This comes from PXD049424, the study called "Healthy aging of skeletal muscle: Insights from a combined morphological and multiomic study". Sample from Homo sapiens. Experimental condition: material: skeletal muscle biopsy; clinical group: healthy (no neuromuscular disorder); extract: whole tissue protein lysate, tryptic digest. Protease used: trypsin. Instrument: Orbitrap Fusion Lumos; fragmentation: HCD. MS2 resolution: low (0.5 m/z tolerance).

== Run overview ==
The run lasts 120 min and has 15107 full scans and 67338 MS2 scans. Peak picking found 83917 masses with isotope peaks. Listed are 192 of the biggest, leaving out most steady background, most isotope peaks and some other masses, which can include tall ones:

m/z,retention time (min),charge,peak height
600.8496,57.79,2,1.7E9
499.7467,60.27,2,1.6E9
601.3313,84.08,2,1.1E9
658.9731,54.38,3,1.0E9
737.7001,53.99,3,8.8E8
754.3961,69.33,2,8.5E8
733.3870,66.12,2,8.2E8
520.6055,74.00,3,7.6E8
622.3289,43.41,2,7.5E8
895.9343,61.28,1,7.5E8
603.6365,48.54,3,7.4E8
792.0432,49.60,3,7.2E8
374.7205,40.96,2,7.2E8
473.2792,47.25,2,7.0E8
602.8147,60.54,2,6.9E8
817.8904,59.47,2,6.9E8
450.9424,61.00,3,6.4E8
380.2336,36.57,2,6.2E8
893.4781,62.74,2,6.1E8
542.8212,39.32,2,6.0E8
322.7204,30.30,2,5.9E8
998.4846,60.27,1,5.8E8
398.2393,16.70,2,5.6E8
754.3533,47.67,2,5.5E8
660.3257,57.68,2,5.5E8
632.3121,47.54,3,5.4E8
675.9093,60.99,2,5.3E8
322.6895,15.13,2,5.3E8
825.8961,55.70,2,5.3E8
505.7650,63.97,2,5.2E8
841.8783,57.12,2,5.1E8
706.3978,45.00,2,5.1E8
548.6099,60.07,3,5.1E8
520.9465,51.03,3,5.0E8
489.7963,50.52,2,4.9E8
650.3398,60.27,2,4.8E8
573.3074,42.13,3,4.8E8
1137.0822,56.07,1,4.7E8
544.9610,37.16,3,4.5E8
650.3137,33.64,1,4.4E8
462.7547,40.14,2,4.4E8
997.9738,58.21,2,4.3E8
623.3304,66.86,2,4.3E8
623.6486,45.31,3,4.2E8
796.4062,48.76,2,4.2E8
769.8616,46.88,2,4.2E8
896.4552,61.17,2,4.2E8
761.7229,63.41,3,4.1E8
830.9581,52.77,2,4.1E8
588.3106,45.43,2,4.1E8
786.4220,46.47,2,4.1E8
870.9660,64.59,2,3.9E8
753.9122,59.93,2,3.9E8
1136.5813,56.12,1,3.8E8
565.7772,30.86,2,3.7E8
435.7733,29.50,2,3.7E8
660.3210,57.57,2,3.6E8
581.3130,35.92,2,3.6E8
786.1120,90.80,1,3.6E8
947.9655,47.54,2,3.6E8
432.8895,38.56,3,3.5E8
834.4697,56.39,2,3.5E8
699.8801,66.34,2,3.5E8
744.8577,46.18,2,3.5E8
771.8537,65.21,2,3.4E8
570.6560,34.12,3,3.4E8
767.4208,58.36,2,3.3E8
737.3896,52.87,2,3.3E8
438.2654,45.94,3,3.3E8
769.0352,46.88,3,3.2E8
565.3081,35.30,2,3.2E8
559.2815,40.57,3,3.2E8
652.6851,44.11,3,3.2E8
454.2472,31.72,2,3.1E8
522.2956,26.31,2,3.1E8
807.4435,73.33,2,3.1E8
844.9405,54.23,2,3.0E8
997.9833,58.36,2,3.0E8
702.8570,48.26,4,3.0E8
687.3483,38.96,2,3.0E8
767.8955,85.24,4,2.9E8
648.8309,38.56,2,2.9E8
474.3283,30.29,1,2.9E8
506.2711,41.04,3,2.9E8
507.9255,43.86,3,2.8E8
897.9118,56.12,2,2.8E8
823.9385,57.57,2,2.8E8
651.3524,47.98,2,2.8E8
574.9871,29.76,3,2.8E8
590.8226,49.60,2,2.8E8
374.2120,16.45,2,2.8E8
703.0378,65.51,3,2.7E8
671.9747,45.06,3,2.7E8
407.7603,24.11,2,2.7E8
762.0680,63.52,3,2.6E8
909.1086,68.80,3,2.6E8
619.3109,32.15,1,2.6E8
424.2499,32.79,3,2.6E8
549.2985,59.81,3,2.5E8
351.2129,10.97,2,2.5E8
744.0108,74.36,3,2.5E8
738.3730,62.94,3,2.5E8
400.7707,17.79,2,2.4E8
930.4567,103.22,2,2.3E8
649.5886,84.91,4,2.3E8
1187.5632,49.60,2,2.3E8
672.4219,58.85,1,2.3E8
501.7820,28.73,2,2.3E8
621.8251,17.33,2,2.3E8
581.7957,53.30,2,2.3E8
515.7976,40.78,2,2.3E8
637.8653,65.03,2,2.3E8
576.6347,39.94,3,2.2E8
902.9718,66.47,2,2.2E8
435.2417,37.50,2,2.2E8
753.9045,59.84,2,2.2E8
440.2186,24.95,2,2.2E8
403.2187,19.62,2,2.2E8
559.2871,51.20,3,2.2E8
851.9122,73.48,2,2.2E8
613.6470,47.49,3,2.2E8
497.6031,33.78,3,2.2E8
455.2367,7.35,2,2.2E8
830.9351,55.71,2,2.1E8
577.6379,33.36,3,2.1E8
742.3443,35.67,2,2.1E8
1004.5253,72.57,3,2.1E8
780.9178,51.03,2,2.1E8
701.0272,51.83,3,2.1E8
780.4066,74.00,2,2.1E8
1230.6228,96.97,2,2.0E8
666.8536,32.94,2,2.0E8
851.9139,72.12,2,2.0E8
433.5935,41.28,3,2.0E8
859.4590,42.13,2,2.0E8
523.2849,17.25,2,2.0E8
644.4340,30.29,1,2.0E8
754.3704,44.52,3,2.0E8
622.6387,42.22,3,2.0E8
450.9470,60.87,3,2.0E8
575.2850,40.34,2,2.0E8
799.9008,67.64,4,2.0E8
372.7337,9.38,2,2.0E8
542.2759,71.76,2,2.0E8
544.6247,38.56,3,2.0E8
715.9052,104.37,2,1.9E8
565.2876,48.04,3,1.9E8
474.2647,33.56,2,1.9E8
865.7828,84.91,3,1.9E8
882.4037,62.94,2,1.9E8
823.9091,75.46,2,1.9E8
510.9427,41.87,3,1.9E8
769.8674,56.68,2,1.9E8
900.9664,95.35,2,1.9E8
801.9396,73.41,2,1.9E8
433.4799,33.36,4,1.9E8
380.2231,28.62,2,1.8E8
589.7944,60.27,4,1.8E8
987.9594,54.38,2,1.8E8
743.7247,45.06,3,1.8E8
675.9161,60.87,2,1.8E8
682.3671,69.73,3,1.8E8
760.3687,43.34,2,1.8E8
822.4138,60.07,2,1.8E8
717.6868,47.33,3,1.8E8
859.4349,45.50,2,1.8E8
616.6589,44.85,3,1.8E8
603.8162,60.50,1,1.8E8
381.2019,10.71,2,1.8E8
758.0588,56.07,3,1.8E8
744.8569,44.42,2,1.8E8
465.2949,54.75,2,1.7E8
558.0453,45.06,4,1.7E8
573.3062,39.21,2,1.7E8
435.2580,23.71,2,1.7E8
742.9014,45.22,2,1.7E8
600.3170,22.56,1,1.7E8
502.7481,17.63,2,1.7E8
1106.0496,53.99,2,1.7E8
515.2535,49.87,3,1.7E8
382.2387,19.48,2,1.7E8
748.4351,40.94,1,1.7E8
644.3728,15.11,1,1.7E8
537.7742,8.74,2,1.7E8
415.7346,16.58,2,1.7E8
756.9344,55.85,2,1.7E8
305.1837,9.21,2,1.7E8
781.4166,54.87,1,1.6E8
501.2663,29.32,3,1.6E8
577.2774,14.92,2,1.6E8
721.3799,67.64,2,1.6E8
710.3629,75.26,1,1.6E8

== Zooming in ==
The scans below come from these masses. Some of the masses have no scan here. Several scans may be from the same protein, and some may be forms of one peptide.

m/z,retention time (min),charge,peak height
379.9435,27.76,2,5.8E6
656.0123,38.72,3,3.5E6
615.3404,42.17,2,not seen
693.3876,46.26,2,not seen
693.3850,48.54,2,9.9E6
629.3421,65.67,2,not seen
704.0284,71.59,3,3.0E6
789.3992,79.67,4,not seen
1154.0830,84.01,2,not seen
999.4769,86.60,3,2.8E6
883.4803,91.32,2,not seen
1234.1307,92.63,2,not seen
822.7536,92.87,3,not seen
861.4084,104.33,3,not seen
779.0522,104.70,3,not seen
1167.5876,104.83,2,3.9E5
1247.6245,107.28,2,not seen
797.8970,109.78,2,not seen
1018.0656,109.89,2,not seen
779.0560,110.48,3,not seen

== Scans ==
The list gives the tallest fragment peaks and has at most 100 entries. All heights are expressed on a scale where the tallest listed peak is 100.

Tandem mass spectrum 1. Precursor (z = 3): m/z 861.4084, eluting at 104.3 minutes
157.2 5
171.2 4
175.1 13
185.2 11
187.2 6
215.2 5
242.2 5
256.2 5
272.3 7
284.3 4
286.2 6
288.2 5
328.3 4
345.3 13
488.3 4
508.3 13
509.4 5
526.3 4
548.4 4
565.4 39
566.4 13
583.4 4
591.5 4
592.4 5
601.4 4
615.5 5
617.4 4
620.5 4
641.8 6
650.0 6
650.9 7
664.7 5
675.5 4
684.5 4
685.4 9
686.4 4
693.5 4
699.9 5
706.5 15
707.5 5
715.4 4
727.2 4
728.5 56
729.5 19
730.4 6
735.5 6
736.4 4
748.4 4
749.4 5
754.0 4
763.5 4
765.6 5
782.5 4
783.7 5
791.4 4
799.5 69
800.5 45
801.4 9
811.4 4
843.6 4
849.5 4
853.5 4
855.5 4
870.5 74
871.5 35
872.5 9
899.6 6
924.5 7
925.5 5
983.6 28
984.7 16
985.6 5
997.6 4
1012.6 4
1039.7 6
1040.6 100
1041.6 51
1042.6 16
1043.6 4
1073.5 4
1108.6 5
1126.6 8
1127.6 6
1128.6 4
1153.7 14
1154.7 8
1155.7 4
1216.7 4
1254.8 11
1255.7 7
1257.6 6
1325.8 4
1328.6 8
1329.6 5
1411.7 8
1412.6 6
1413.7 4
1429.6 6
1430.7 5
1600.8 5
Potential peptides: {"LAAC[Glutathione]FLDSMATLGLAAYGYGIR": "good, 85%"}
From: Glycogen phosphorylase, muscle form (PYGM, P11217) (or a close relative)
Ions assigned:
175.1	y1
185.2	b2
256.2	b3
288.2	y2
328.3	y3-NH3
345.3	y3
508.3	y4
509.4	y4 iso1
565.4	y5
566.4	y5 iso1
706.5	b11-H2O(2+)
715.4	b11(2+)
728.5	y6
729.5	y6 iso1
799.5	y7
811.4	b5
853.5	y8-NH3
870.5	y8
871.5	y8 iso1
924.5	b6
925.5	b6 iso1
983.6	y9
984.7	y9 iso1
1040.6	y10
1041.6	y10 iso1
1108.6	b8-H2O
1126.6	b8
1127.6	b8 iso1
1153.7	y11
1154.7	y11 iso1
1254.8	y12
1255.7	y12 iso1
1257.6	b9
1325.8	y13
1328.6	b10
1329.6	b10 iso1
1411.7	b11-H2O
1412.6	b11-H2O iso1
1429.6	b11
1430.7	b11 iso1

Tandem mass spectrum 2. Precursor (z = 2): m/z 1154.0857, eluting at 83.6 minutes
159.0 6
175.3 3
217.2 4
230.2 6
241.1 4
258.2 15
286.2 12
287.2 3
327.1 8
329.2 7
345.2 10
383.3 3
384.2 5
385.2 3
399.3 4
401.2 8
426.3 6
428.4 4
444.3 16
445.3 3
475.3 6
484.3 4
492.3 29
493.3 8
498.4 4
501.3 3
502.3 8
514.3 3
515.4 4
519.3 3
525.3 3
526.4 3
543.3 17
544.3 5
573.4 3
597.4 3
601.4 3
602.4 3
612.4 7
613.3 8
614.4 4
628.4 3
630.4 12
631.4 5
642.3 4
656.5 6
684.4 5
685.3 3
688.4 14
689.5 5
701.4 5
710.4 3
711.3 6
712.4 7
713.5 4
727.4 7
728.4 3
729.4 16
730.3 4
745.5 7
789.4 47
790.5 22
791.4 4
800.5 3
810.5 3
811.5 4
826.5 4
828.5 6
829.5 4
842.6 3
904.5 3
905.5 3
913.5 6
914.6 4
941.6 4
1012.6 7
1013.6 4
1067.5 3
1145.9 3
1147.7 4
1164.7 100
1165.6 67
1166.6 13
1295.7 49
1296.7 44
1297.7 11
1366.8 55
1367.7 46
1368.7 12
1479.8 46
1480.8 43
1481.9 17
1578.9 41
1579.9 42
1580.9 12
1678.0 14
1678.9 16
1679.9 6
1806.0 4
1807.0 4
Potential peptides: {"WVDTQVVLAMPYDTPVPGYR": "firm, 99%"}
From: Glycogen phosphorylase, muscle form (PYGM, P11217)
Ions assigned:
175.3	y1
258.2	a2
286.2	b2
383.3	b3-H2O
401.2	b3
475.3	y4-NH3
484.3	b4-H2O
492.3	y4
493.3	y4 iso1
502.3	b4
573.4	y5-H2O
612.4	b5-H2O
613.3	b5-NH3
614.4	b5-NH3 iso1
630.4	b5
631.4	b5 iso1
688.4	y6
689.5	y6 iso1
701.4	a6
711.3	b6-H2O
712.4	b6-NH3
713.5	b6-NH3 iso1
729.4	b6
730.3	b6 iso1
789.4	y7
790.5	y7 iso1
800.5	a7
810.5	b7-H2O
811.5	b7-NH3
828.5	b7
829.5	b7 iso1
904.5	y8
913.5	a8
941.6	b8
1012.6	b9
1013.6	b9 iso1
1067.5	y9
1147.7	y10-NH3
1164.7	y10
1165.6	y10 iso1
1295.7	y11
1296.7	y11 iso1
1366.8	y12
1367.7	y12 iso1
1479.8	y13
1480.8	y13 iso1
1578.9	y14
1579.9	y14 iso1
1678.0	y15
1678.9	y15 iso1
1806.0	y16
1807.0	y16 iso1

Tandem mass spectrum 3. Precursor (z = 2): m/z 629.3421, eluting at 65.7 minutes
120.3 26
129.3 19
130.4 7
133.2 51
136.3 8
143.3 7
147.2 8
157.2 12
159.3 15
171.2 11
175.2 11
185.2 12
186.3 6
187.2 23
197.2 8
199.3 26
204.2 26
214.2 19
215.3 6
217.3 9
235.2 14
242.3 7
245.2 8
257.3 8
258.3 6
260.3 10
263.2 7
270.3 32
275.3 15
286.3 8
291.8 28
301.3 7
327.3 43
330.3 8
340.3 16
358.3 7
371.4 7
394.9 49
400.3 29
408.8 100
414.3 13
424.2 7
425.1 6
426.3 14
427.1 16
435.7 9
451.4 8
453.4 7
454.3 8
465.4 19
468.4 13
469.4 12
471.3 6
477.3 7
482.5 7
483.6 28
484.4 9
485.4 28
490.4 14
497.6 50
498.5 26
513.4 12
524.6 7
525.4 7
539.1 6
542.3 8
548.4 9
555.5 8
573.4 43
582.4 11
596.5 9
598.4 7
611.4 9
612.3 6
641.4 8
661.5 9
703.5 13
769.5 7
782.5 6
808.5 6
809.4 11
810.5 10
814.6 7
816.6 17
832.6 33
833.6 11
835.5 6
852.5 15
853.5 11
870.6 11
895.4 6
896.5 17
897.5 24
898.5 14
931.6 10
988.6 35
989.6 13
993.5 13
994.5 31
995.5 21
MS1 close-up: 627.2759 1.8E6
Potential peptides: {"[Formyl]-GLAGVENVTELK": "good, 90%"}
From: Glycogen phosphorylase, muscle form (PYGM, P11217)
Ions assigned:
147.2	y1
171.2	a2
199.3	b2
260.3	y2
270.3	b3
327.3	b4
371.4	y3-H2O
426.3	b5
490.4	y4
555.5	b6
703.5	y6
814.6	y7-H2O
832.6	y7
833.6	y7 iso1
852.5	b9-NH3
931.6	y8
988.6	y9
989.6	y9 iso1

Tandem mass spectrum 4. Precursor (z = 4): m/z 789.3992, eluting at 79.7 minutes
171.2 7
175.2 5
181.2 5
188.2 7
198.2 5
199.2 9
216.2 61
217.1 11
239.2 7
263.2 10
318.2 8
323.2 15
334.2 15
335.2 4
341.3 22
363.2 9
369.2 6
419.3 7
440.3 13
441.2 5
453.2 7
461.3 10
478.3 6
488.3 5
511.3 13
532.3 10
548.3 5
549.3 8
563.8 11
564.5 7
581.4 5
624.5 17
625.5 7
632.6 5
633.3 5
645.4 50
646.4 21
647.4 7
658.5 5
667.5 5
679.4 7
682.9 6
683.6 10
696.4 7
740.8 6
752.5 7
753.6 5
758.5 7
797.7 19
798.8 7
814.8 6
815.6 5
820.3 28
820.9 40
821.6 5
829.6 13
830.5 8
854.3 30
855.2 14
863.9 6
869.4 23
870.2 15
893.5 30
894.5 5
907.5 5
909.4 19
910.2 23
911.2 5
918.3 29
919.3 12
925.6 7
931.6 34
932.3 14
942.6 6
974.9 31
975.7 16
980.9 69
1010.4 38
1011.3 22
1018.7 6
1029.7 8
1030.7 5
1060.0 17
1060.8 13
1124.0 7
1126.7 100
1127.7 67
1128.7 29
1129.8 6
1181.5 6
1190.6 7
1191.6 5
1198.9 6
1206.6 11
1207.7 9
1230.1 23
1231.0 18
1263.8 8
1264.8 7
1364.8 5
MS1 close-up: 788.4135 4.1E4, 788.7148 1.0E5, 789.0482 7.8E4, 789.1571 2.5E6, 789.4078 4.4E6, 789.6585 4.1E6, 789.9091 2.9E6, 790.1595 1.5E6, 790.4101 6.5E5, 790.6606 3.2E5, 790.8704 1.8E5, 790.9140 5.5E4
Potential peptides: {"TNFDAFPDKVAIQLN[Deamidated]DTHPSLAIPELMR": "fair, 65%", "TNFDAFPDKVAIQ[Deamidated]LNDTHPSLAIPELMR": "speculative, 25%"}
Same sequence; the site is what is uncertain.
From: Glycogen phosphorylase, muscle form (PYGM, P11217)
Ions assigned, assuming the first:
175.2	y1
188.2	a2
198.2	b2-H2O
199.2	b2-NH3
216.2	b2
323.2	y5(2+)
363.2	b3
419.3	y3
461.3	b4-NH3
478.3	b4
532.3	b5-NH3
548.3	y4
549.3	b5
645.4	y5
646.4	y5 iso1
679.4	b6-NH3
696.4	b6
758.5	y6
820.9	y22(3+)
829.6	y7
830.5	y7 iso1
854.3	y15(2+)
893.5	y24(3+)
918.3	y16(2+)
931.6	y25(3+)
942.6	y8
974.9	y17(2+)
980.9	y26(3+)
1010.4	y18(2+)
1029.7	y9
1030.7	y9 iso1
1060.0	y19(2+)
1126.7	y10
1127.7	y10 iso1
1206.6	b11
1207.7	b11 iso1
1230.1	y22(2+)
1263.8	y11
1264.8	y11 iso1
1364.8	y12

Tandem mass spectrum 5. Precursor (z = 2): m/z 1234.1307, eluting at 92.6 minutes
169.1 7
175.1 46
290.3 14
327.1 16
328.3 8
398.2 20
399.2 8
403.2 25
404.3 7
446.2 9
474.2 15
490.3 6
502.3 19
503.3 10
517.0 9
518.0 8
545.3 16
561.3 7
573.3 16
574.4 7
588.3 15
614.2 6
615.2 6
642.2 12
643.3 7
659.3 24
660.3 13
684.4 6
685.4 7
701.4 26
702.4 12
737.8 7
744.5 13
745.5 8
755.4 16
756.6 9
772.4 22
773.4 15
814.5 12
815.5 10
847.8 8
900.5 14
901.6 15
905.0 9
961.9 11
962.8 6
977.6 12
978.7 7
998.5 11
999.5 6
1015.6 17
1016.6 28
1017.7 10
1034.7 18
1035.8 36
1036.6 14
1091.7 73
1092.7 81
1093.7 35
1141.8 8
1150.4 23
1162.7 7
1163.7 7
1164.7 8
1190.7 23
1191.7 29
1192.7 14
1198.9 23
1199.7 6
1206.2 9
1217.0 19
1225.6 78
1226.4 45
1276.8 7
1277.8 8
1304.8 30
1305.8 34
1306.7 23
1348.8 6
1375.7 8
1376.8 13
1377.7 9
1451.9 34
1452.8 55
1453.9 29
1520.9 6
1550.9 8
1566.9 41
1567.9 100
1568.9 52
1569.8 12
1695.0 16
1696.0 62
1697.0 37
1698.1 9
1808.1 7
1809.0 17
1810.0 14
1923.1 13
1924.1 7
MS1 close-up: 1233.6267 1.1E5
Potential peptides: {"APNDFNLKDFN[Deamidated]VGGYIQAVLDR": "tentative, 40%", "APNDFN[Deamidated]LKDFNVGGYIQAVLDR": "speculative, 30%", "APNDFNLKDFNVGGYIQAVLDR at M+1": "speculative, 10%"}
From: Glycogen phosphorylase, muscle form (PYGM, P11217)
Ions assigned, assuming the first:
169.1	b2
175.1	y1
290.3	y2
398.2	b4
403.2	y3
404.3	y3 iso1
502.3	y4
545.3	b5
573.3	y5
574.4	y5 iso1
642.2	b6-NH3
659.3	b6
660.3	b6 iso1
684.4	y6-NH3
701.4	y6
702.4	y6 iso1
744.5	a7
755.4	b7-NH3
756.6	b7-NH3 iso1
772.4	b7
814.5	y7
900.5	b8
905.0	y16(2+)
977.6	y8
978.7	y8 iso1
998.5	b9-NH3
999.5	b9-NH3 iso1
1015.6	b9
1016.6	y9-H2O
1017.7	y9-H2O iso1
1034.7	y9
1035.8	y18(2+)
1091.7	y10
1150.4	y20(2+)
1162.7	b10
1190.7	y11
1198.9	y21(2+)
1225.6	p-H2O(2+)
1277.8	b11
1305.8	y12
1306.7	y12 iso1
1348.8	a12
1376.8	b12
1377.7	b12 iso1
1452.8	y13
1453.9	y13 iso1
1550.9	y14-NH3
1567.9	y14
1568.9	y14 iso1
1696.0	y15
1697.0	y15 iso1
1809.0	y16
1810.0	y16 iso1
1923.1	y17
1924.1	y17 iso1

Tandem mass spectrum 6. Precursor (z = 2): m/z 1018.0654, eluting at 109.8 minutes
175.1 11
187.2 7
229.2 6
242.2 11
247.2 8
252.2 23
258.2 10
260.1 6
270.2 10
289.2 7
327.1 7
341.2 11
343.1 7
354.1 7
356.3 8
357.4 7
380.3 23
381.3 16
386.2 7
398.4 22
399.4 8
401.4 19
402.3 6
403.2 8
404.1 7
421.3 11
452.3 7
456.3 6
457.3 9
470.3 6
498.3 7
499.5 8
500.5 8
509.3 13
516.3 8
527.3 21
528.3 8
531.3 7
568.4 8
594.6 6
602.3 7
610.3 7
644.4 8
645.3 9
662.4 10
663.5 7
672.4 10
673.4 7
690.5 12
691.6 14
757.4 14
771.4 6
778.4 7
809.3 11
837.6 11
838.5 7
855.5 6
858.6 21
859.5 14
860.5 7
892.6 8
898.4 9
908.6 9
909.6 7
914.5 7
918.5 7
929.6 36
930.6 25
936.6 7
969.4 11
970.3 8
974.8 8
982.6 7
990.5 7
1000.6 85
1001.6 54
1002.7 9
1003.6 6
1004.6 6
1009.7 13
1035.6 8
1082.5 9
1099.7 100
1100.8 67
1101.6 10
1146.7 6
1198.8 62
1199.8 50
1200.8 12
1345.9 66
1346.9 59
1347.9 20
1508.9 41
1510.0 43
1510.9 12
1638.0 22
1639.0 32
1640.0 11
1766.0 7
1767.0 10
Potential peptides: {"[Formyl]-LKQEYFVVAATLQDIIR": "tentative, 60%", "LK[Formyl]QEYFVVAATLQDIIR": "speculative, 25%"}
Same sequence; the site is what is uncertain.
From: Glycogen phosphorylase, muscle form (PYGM, P11217) (or a close relative)
Ions assigned, assuming the first:
175.1	y1
242.2	a2
252.2	b2-H2O
270.2	b2
380.3	b3-H2O
398.4	b3
401.4	y3
402.3	y3 iso1
498.3	y4-H2O
509.3	b4-H2O
516.3	y4
527.3	b4
528.3	b4 iso1
644.4	y5
662.4	a5
672.4	b5-H2O
690.5	b5
757.4	y6
837.6	b6
838.5	b6 iso1
858.6	y7
859.5	y7 iso1
908.6	a7
918.5	b7-H2O
929.6	y8
930.6	y8 iso1
936.6	b7
982.6	y9-H2O
1000.6	y9
1001.6	y9 iso1
1035.6	b8
1099.7	y10
1100.8	y10 iso1
1198.8	y11
1199.8	y11 iso1
1345.9	y12
1346.9	y12 iso1
1508.9	y13
1510.0	y13 iso1
1638.0	y14
1766.0	y15

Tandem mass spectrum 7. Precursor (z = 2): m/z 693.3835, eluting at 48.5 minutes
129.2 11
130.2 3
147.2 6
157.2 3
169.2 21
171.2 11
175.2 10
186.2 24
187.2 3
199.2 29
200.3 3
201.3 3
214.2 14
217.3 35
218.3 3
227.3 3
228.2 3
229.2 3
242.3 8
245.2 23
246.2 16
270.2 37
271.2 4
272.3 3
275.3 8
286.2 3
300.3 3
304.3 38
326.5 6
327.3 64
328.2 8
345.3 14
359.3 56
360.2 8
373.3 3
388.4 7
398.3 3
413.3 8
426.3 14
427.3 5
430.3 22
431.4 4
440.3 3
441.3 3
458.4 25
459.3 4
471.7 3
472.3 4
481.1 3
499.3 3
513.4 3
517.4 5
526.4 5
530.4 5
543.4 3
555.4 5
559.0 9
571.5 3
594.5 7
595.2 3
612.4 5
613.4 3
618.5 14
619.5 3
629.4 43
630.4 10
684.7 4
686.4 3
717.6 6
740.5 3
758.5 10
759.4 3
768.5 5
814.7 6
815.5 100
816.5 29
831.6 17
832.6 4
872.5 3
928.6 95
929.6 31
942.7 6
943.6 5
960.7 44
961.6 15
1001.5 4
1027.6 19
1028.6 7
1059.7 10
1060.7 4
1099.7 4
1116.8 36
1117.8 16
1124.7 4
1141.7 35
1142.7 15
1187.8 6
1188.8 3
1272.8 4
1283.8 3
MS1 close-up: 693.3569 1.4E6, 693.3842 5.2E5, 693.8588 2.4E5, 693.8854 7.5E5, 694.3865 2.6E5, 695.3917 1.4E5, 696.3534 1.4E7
Against scan 3, the neutral mass is about 128.08 Da heavier. Recurring here: that scan's b2, b3, b4, b5, b6 and y1. Shifted by that mass: that scan's y2 to 388.4 (y3 here), y4 to 618.5 (y5 here), y6 to 831.6 (y7 here), y7 to 960.7 (y8 here), y8 to 1059.7 (y9 here).
Potential peptides: {"[Formyl]-GLAGVENVTELKK": "good, 90%"}
From: Glycogen phosphorylase, muscle form (PYGM, P11217)
Ions assigned:
129.2	y1-H2O
147.2	y1
171.2	a2
199.2	b2
242.3	a3
270.2	b3
275.3	y2
327.3	b4
359.3	y6(2+)
388.4	y3
398.3	a5
426.3	b5
427.3	b5 iso1
499.3	y4-H2O
517.4	y4
530.4	y9(2+)
555.4	b6
559.0	y10(2+)
594.5	y11(2+)
618.5	y5
619.5	y5 iso1
717.6	y6
740.5	a8
768.5	b8
831.6	y7
832.6	y7 iso1
942.7	y8-H2O
960.7	y8
961.6	y8 iso1
1059.7	y9
1060.7	y9 iso1
1099.7	y10-NH3
1116.8	y10
1117.8	y10 iso1
1187.8	y11
1188.8	y11 iso1

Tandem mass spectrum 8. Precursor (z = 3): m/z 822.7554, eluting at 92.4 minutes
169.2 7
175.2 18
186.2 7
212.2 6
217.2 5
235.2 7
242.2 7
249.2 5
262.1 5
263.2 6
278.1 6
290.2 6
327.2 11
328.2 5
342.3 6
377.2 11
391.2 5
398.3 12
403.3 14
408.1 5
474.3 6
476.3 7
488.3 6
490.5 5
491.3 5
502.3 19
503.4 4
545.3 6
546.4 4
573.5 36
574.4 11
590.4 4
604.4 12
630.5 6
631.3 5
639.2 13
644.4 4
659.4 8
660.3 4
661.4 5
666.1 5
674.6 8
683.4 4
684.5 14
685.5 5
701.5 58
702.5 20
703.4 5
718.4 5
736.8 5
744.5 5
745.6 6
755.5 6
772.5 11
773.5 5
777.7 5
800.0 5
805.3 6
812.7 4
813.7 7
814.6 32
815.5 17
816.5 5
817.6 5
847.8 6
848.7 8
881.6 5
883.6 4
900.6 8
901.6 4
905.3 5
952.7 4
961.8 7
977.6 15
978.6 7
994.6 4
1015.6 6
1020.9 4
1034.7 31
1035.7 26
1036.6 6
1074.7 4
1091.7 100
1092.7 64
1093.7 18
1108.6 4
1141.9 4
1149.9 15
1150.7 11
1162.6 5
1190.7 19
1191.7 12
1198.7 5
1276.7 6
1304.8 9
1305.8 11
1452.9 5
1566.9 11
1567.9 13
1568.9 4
Potential peptides: {"APNDFNLKDFNVGGYIQAVLDR": "firm, 99%"}
From: Glycogen phosphorylase, muscle form (PYGM, P11217)
Ions assigned:
169.2	b2
175.2	y1
290.2	y2
398.3	b4
403.3	y3
502.3	y4
503.4	y4 iso1
545.3	b5
573.5	y5
574.4	y5 iso1
639.2	b11(2+)
659.4	b6
684.5	y6-NH3
685.5	y6-NH3 iso1
701.5	y6
702.5	y6 iso1
744.5	a7
745.6	b14(2+)
755.5	b7-NH3
772.5	b7
773.5	b7 iso1
814.6	y7
815.5	y7 iso1
900.6	b8
901.6	b8 iso1
961.8	y17(2+)
977.6	y8
978.6	y8 iso1
1015.6	b9
1034.7	y9
1035.7	y9 iso1
1091.7	y10
1149.9	y20(2+)
1162.6	b10
1190.7	y11
1191.7	y11 iso1
1276.7	b11
1304.8	y12
1566.9	y14
1567.9	y14 iso1

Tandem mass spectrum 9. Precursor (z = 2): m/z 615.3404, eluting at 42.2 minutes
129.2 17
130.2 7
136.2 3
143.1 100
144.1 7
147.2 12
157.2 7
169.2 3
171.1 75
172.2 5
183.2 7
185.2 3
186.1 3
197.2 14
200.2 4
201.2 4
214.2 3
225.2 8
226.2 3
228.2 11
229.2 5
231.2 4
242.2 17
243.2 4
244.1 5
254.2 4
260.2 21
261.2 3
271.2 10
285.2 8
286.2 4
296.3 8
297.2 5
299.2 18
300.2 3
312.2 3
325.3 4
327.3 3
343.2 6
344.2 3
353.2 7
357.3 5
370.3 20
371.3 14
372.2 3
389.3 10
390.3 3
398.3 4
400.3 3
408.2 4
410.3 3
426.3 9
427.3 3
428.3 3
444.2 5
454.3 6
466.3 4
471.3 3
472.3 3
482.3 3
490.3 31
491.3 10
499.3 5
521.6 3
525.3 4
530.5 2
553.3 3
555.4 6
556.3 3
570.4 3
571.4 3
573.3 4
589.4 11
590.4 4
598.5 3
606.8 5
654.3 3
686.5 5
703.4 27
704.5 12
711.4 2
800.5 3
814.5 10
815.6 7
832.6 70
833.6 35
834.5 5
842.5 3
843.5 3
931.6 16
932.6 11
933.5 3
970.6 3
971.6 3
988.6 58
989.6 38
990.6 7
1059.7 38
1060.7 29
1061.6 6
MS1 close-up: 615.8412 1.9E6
Relative to scan 3, this peptide measures about 28.00 Da lighter. Recurring here: that scan's y1, y2, y4, y6, y7, y8 and y9. Shifted by that mass: scan 3's b2 to 171.1, b3 to 242.2, b4 to 299.2, b5 to 398.3.
Potential peptides: {"GLAGVENVTELK": "firm, 99%"}
From: Glycogen phosphorylase, muscle form (PYGM, P11217)
Ions assigned:
129.2	y1-H2O
143.1	a2
147.2	y1
171.1	b2
214.2	a3
242.2	b3
260.2	y2
271.2	a4
299.2	b4
370.3	a5
389.3	y3
390.3	y3 iso1
398.3	b5
490.3	y4
491.3	y4 iso1
589.4	y5
590.4	y5 iso1
686.5	y6-NH3
703.4	y6
704.5	y6 iso1
814.5	y7-H2O
832.6	y7
833.6	y7 iso1
931.6	y8
932.6	y8 iso1
971.6	y9-NH3
988.6	y9
989.6	y9 iso1
1059.7	y10
1060.7	y10 iso1

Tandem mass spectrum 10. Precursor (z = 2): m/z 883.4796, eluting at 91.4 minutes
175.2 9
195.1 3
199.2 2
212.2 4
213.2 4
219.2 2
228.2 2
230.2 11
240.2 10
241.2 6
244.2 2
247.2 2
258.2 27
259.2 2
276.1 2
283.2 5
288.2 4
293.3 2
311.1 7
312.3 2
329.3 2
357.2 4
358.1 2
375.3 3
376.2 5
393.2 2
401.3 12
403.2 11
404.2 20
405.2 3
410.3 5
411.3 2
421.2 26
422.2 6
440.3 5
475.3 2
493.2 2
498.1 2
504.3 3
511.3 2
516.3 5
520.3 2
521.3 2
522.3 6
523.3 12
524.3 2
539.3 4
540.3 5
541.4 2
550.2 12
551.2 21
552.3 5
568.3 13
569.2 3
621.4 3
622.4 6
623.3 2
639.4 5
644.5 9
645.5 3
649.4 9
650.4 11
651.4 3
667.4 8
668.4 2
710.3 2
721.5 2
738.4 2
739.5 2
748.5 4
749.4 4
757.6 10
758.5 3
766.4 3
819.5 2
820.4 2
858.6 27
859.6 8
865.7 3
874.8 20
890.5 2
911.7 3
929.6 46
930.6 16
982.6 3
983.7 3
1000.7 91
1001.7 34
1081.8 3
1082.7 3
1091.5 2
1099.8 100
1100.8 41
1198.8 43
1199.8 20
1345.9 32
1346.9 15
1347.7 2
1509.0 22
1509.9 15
Potential peptides: {"QEYFVVAATLQDIIR": "firm, 99%"}
From: Glycogen phosphorylase, muscle form (PYGM, P11217) (or a close relative)
Ions assigned:
175.2	y1
230.2	a2
240.2	b2-H2O
258.2	b2
288.2	y2
393.2	a3
401.3	y3
403.2	b3-H2O
404.2	b3-NH3
405.2	b3-NH3 iso1
421.2	b3
422.2	b3 iso1
516.3	y4
540.3	a4
550.2	b4-H2O
551.2	b4-NH3
552.3	b4-NH3 iso1
568.3	b4
569.2	b4 iso1
639.4	a5
644.5	y5
645.5	y5 iso1
649.4	b5-H2O
650.4	b5-NH3
651.4	b5-NH3 iso1
667.4	b5
668.4	b5 iso1
738.4	a6
748.5	b6-H2O
757.6	y6
758.5	y6 iso1
766.4	b6
819.5	b7-H2O
858.6	y7
859.6	y7 iso1
874.8	p-H2O(2+)
890.5	b8-H2O
911.7	y8-H2O
929.6	y8
930.6	y8 iso1
982.6	y9-H2O
1000.7	y9
1001.7	y9 iso1
1081.8	y10-H2O
1099.8	y10
1100.8	y10 iso1
1198.8	y11
1199.8	y11 iso1
1345.9	y12
1346.9	y12 iso1
1509.0	y13
1509.9	y13 iso1

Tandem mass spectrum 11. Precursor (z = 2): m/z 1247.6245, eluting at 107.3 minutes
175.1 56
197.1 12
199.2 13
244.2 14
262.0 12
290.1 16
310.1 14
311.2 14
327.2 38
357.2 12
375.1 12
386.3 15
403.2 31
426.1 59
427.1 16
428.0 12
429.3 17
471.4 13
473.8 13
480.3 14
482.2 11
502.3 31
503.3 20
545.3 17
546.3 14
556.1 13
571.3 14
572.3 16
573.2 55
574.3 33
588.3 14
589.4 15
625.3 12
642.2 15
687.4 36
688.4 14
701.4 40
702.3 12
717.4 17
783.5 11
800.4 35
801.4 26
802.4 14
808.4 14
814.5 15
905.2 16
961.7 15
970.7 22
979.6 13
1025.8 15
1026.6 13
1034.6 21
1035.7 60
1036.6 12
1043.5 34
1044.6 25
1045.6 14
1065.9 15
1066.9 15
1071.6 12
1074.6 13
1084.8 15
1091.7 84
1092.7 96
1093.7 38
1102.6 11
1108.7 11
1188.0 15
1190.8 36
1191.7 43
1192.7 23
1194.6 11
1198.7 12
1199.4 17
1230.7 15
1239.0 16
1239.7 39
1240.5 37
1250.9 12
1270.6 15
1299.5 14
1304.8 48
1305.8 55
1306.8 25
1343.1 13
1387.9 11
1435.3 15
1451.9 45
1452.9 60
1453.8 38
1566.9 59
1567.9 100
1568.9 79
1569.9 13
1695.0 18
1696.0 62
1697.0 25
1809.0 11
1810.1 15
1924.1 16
Against scan 8, this peptide measures about 27.99 Da heavier. The peaks in common include that scan's y4, y6, y7, y9, y10, y11, y12 and y14. Moved by the same mass: scan 8's b2 to 197.1, b4 to 426.1, b6 to 687.4, b7 to 800.4, b9 to 1043.5.
Potential peptides: {"[Formyl]-APNDFNLKDFNVGGYIQAVLDR": "good, 90%"}
From: Glycogen phosphorylase, muscle form (PYGM, P11217)
Ions assigned:
175.1	y1
197.1	b2
290.1	y2
386.3	y3-NH3
403.2	y3
426.1	b4
427.1	b4 iso1
502.3	y4
545.3	a5
573.2	b5 or y5
687.4	b6
688.4	b6 iso1
701.4	y6
702.3	y6 iso1
783.5	b7-NH3
800.4	b7
814.5	y7
961.7	y17(2+) or b17(2+)
1034.6	y9
1043.5	b9
1044.6	b9 iso1
1074.6	y10-NH3
1091.7	y10
1092.7	y19(2+)
1190.8	y11
1239.0	p-H2O(2+)
1304.8	y12
1451.9	y13
1566.9	y14
1695.0	y15

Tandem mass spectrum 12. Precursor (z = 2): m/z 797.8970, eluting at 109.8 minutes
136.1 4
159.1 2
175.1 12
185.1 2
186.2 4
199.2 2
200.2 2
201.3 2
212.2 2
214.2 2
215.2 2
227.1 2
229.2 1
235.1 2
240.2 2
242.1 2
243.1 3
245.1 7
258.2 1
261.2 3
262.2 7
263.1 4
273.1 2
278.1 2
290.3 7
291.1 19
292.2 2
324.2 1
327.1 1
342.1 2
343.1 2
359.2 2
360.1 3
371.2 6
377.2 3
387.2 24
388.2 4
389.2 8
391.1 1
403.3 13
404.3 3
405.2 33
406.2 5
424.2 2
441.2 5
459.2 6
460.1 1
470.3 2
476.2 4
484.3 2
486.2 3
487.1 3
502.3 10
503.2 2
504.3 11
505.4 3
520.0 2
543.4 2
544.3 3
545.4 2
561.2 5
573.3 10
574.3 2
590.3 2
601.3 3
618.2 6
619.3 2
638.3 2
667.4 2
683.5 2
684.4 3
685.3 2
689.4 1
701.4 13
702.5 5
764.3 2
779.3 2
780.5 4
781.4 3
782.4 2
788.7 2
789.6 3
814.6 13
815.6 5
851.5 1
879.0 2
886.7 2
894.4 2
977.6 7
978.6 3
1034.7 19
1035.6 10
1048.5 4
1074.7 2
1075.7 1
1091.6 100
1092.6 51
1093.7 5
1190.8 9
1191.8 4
Potential peptides: {"[Formyl]-DFNVGGYIQAVLDR": "tentative, 40%"}
From: Glycogen phosphorylase, muscle form (PYGM, P11217), if the peptide is right
Ions assigned:
136.1	imm(Y)
175.1	y1
291.1	b2
377.2	a3
387.2	b3-H2O
403.3	y3
404.3	y3 iso1
405.2	b3
406.2	b3 iso1
476.2	a4
486.2	b4-H2O
487.1	b4-NH3
502.3	y4
503.2	y4 iso1
504.3	b4
505.4	b4 iso1
544.3	b5-NH3
561.2	b5
573.3	y5
574.3	y5 iso1
601.3	b6-NH3
618.2	b6
619.3	b6 iso1
684.4	y6-NH3
701.4	y6
702.5	y6 iso1
781.4	b7
782.4	b7 iso1
814.6	y7
815.6	y7 iso1
894.4	b8
977.6	y8
978.6	y8 iso1
1034.7	y9
1035.6	y9 iso1
1074.7	y10-NH3
1075.7	y10-NH3 iso1
1091.6	y10
1092.6	y10 iso1
1190.8	y11
1191.8	y11 iso1

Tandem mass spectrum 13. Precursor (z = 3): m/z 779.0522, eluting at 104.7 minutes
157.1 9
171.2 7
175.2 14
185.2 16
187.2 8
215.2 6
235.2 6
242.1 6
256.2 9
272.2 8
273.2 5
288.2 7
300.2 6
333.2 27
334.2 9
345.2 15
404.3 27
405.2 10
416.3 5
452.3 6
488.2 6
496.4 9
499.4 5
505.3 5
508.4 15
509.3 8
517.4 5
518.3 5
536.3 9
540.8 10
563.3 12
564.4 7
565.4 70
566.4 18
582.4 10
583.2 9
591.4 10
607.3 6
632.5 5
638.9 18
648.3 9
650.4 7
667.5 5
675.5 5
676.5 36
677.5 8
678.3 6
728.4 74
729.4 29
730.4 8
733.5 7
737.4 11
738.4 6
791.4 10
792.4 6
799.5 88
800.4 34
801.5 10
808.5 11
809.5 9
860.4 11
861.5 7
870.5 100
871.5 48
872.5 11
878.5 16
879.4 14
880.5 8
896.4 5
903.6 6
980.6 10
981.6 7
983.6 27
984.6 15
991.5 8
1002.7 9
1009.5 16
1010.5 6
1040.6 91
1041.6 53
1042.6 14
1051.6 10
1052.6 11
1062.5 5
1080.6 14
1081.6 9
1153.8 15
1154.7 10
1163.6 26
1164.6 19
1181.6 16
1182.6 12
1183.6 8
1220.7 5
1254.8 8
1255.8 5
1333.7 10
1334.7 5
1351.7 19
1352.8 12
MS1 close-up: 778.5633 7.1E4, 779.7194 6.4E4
Potential peptides: {"LAAC[Carbamidomethyl]FLDSMATLGLAAYGYGIR at M+1": "tentative, 50%"}
From: Glycogen phosphorylase, muscle form (PYGM, P11217) (or a close relative), if the peptide is right
Ions assigned:
175.2	y1
185.2	b2
256.2	b3
288.2	y2
345.2	y3
416.3	b4
508.4	y4
563.3	b5
565.4	y5
566.4	y5 iso1
582.4	b11-H2O(2+)
591.4	b11(2+)
638.9	b12-H2O(2+)
667.5	b13-H2O(2+)
676.5	b13(2+) or b6
728.4	y6
729.4	y6 iso1
791.4	b7
792.4	b7 iso1
799.5	y7
800.4	y7 iso1
860.4	b8-H2O
861.5	b8-H2O iso1
870.5	y8
871.5	y8 iso1
878.5	b8
983.6	y9
984.6	y9 iso1
991.5	b9-H2O
1009.5	b9
1010.5	b9 iso1
1040.6	y10
1041.6	y10 iso1
1062.5	b10-H2O
1080.6	b10
1081.6	b10 iso1
1153.8	y11
1154.7	y11 iso1
1163.6	b11-H2O
1164.6	b11-H2O iso1
1181.6	b11
1182.6	b11 iso1
1254.8	y12
1255.8	y12 iso1
1333.7	b13-H2O
1334.7	b13-H2O iso1
1351.7	b13
1352.8	b13 iso1

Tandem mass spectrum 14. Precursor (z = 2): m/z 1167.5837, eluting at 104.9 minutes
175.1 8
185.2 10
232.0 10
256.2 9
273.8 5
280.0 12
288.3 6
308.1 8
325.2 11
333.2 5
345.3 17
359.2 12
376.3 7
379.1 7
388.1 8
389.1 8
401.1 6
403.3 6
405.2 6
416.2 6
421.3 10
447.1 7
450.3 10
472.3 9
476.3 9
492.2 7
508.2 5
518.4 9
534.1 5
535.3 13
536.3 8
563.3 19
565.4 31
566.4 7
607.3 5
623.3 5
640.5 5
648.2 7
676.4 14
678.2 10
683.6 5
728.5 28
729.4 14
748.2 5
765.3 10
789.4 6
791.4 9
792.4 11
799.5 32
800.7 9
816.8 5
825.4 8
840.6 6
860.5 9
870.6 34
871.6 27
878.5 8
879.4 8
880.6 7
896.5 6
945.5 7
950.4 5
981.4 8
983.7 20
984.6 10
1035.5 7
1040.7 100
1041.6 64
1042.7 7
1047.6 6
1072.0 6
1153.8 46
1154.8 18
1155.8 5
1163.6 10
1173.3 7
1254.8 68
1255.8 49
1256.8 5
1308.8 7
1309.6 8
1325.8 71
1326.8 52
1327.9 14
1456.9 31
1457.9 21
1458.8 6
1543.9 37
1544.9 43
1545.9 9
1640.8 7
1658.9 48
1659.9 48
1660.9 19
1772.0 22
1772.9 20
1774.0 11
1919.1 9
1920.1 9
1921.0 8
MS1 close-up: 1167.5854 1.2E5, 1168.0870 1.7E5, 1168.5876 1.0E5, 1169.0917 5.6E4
Against scan 1, this peptide measures about 248.05 Da lighter. The peaks in common include scan 1's y6, y7, y8, y9, y10, y11, y12 and y13. Moved by the same mass: that scan's b5 to 563.3, b6 to 676.4, b8 to 878.5.
Potential peptides: {"LAAC[Carbamidomethyl]FLDSMATLGLAAYGYGIR": "firm, 99%"}
From: Glycogen phosphorylase, muscle form (PYGM, P11217) (or a close relative)
Ions assigned:
175.1	y1
185.2	b2
256.2	b3
288.3	y2
345.3	y3
416.2	b4
535.3	a5
563.3	b5
565.4	y5
566.4	y5 iso1
676.4	b6
728.5	y6
729.4	y6 iso1
791.4	b7
799.5	y7
860.5	b8-H2O
870.6	y8
878.5	b8
983.7	y9
984.6	y9 iso1
1040.7	y10
1041.6	y10 iso1
1153.8	y11
1154.8	y11 iso1
1163.6	b11-H2O
1254.8	y12
1255.8	y12 iso1
1308.8	y13-NH3
1325.8	y13
1326.8	y13 iso1
1456.9	y14
1457.9	y14 iso1
1543.9	y15
1544.9	y15 iso1
1640.8	y16-H2O
1658.9	y16
1659.9	y16 iso1
1772.0	y17
1772.9	y17 iso1
1919.1	y18
1920.1	y18 iso1

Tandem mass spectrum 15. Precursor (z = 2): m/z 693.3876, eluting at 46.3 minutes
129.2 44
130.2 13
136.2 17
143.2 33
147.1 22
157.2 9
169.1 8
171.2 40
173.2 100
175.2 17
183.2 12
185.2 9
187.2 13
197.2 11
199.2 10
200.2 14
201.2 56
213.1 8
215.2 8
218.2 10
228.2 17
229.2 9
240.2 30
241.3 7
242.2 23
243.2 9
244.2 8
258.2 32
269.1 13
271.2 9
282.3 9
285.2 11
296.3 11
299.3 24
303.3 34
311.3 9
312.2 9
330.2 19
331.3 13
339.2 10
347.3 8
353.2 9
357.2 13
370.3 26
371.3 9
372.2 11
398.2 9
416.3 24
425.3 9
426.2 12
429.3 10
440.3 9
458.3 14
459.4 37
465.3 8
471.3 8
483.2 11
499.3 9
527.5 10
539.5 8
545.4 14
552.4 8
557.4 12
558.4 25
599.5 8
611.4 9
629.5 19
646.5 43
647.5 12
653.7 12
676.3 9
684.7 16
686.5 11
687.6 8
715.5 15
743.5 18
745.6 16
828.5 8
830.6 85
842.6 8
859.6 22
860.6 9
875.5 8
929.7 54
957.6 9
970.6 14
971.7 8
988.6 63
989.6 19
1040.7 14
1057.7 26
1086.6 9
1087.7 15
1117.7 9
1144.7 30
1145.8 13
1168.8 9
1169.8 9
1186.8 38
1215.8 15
Against scan 9, the neutral mass is about 156.09 Da heavier. The peaks in common include that scan's b2, b3, b4, b5 and y1. Shifted by that mass: that scan's y2 to 416.3 (y3 here), y3 to 545.4 (y4 here), y4 to 646.5 (y5 here), y5 to 745.6 (y6 here), y6 to 859.6 (y7 here).
Potential peptides: {"GLAGVENVTELK[Formyl]K": "good, 90%"}
From: Glycogen phosphorylase, muscle form (PYGM, P11217)
Ions assigned:
129.2	y1-H2O
143.2	a2
147.1	y1
171.2	b2
242.2	b3
271.2	a4
299.3	b4
303.3	y2
370.3	a5
398.2	b5
416.3	y3
527.5	b6 or y4-H2O
545.4	y4
599.5	y11-H2O(2+)
629.5	y5-NH3
646.5	y5
647.5	y5 iso1
684.7	p-H2O(2+)
745.6	y6
842.6	y7-NH3
859.6	y7
860.6	y7 iso1
970.6	b10 or y8-H2O
988.6	y8
989.6	y8 iso1
1087.7	y9
1144.7	y10
1145.8	y10 iso1
1215.8	y11

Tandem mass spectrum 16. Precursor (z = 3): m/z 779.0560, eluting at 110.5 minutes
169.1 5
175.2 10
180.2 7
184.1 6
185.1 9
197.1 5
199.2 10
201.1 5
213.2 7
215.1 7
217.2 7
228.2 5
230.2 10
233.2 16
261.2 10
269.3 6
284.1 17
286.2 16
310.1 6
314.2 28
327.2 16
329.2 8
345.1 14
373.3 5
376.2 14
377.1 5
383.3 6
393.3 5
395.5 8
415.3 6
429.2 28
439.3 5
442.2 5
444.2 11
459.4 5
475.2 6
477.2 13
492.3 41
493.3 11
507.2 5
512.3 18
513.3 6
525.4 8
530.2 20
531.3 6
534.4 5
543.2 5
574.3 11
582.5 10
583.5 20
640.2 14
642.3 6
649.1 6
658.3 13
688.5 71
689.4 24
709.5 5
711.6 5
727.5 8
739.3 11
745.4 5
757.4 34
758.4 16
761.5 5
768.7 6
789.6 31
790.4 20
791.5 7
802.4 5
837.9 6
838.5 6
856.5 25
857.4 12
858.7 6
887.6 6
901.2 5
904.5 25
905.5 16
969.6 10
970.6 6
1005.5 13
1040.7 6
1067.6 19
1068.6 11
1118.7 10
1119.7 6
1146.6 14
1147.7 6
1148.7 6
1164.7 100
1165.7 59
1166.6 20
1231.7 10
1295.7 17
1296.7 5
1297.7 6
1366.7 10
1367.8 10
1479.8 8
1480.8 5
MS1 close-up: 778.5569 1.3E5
Compared with scan 2, this peptide measures about 27.99 Da heavier. The peaks in common include that scan's y6, y7, y8, y9, y10, y11, y12 and y13. Shifted by that mass: that scan's b2 to 314.2, b3 to 429.2, b4 to 530.2, b5 to 658.3, b6 to 757.4.
Potential peptides: {"[Formyl]-WVDTQVVLAMPYDTPVPGYR": "good, 90%"}
From: Glycogen phosphorylase, muscle form (PYGM, P11217)
Ions assigned:
175.2	y1
215.1	b1
286.2	a2
314.2	b2
395.5	y7(2+) or y3
429.2	b3
492.3	y4
493.3	y4 iso1
512.3	b4-H2O
513.3	b4-H2O iso1
530.2	b4
531.3	b4 iso1
534.4	y9(2+)
658.3	b5
688.5	y6
689.4	y6 iso1
757.4	b6
758.4	b6 iso1
789.6	y7
790.4	y7 iso1
838.5	b7-H2O
856.5	b7
857.4	b7 iso1
904.5	y8
905.5	y8 iso1
969.6	b8
970.6	b8 iso1
1040.7	b9
1067.6	y9
1068.6	y9 iso1
1146.6	y10-H2O
1147.7	y10-H2O iso1
1164.7	y10
1165.7	y10 iso1
1295.7	y11
1296.7	y11 iso1
1366.7	y12
1367.8	y12 iso1
1479.8	y13
1480.8	y13 iso1

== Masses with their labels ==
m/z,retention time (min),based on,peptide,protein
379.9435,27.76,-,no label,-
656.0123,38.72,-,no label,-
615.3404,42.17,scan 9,GLAGVENVTELK,PYGM
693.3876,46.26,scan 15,GLAGVENVTELK[Formyl]K,PYGM
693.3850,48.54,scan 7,[Formyl]-GLAGVENVTELKK,PYGM
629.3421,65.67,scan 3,[Formyl]-GLAGVENVTELK,PYGM
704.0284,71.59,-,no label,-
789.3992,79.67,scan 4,TNFDAFPDKVAIQLN[Deamidated]DTHPSLAIPELMR (site uncertain),PYGM
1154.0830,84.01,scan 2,WVDTQVVLAMPYDTPVPGYR,PYGM
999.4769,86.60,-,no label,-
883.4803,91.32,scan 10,QEYFVVAATLQDIIR,PYGM (or a close relative)
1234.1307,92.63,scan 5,APNDFNLKDFN[Deamidated]VGGYIQAVLDR (modification uncertain),PYGM
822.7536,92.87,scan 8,APNDFNLKDFNVGGYIQAVLDR,PYGM
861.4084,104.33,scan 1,LAAC[Glutathione]FLDSMATLGLAAYGYGIR,PYGM (or a close relative)
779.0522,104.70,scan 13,LAAC[Carbamidomethyl]FLDSMATLGLAAYGYGIR at M+1 (only a guess),"PYGM (or a close relative), if the peptide is right"
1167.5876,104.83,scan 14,LAAC[Carbamidomethyl]FLDSMATLGLAAYGYGIR,PYGM (or a close relative)
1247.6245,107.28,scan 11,[Formyl]-APNDFNLKDFNVGGYIQAVLDR,PYGM
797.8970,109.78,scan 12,[Formyl]-DFNVGGYIQAVLDR (only a guess),"PYGM, if the peptide is right"
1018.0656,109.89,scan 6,[Formyl]-LKQEYFVVAATLQDIIR (site uncertain),PYGM (or a close relative)
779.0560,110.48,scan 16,[Formyl]-WVDTQVVLAMPYDTPVPGYR,PYGM

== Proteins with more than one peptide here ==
- Scans 1, 2, 3, 4, 5, 6, 7, 8, 9, 10, 11, 14, 15 and 16: 8 peptides of Glycogen phosphorylase, muscle form (PYGM, P11217). These scans cover residues 18-30, 140-161, 216-235, 249-270, 294-310 and 325-352 of its 842 residues. 3 of the peptides could also come from a close relative. Scans 12 and 13 may belong here too.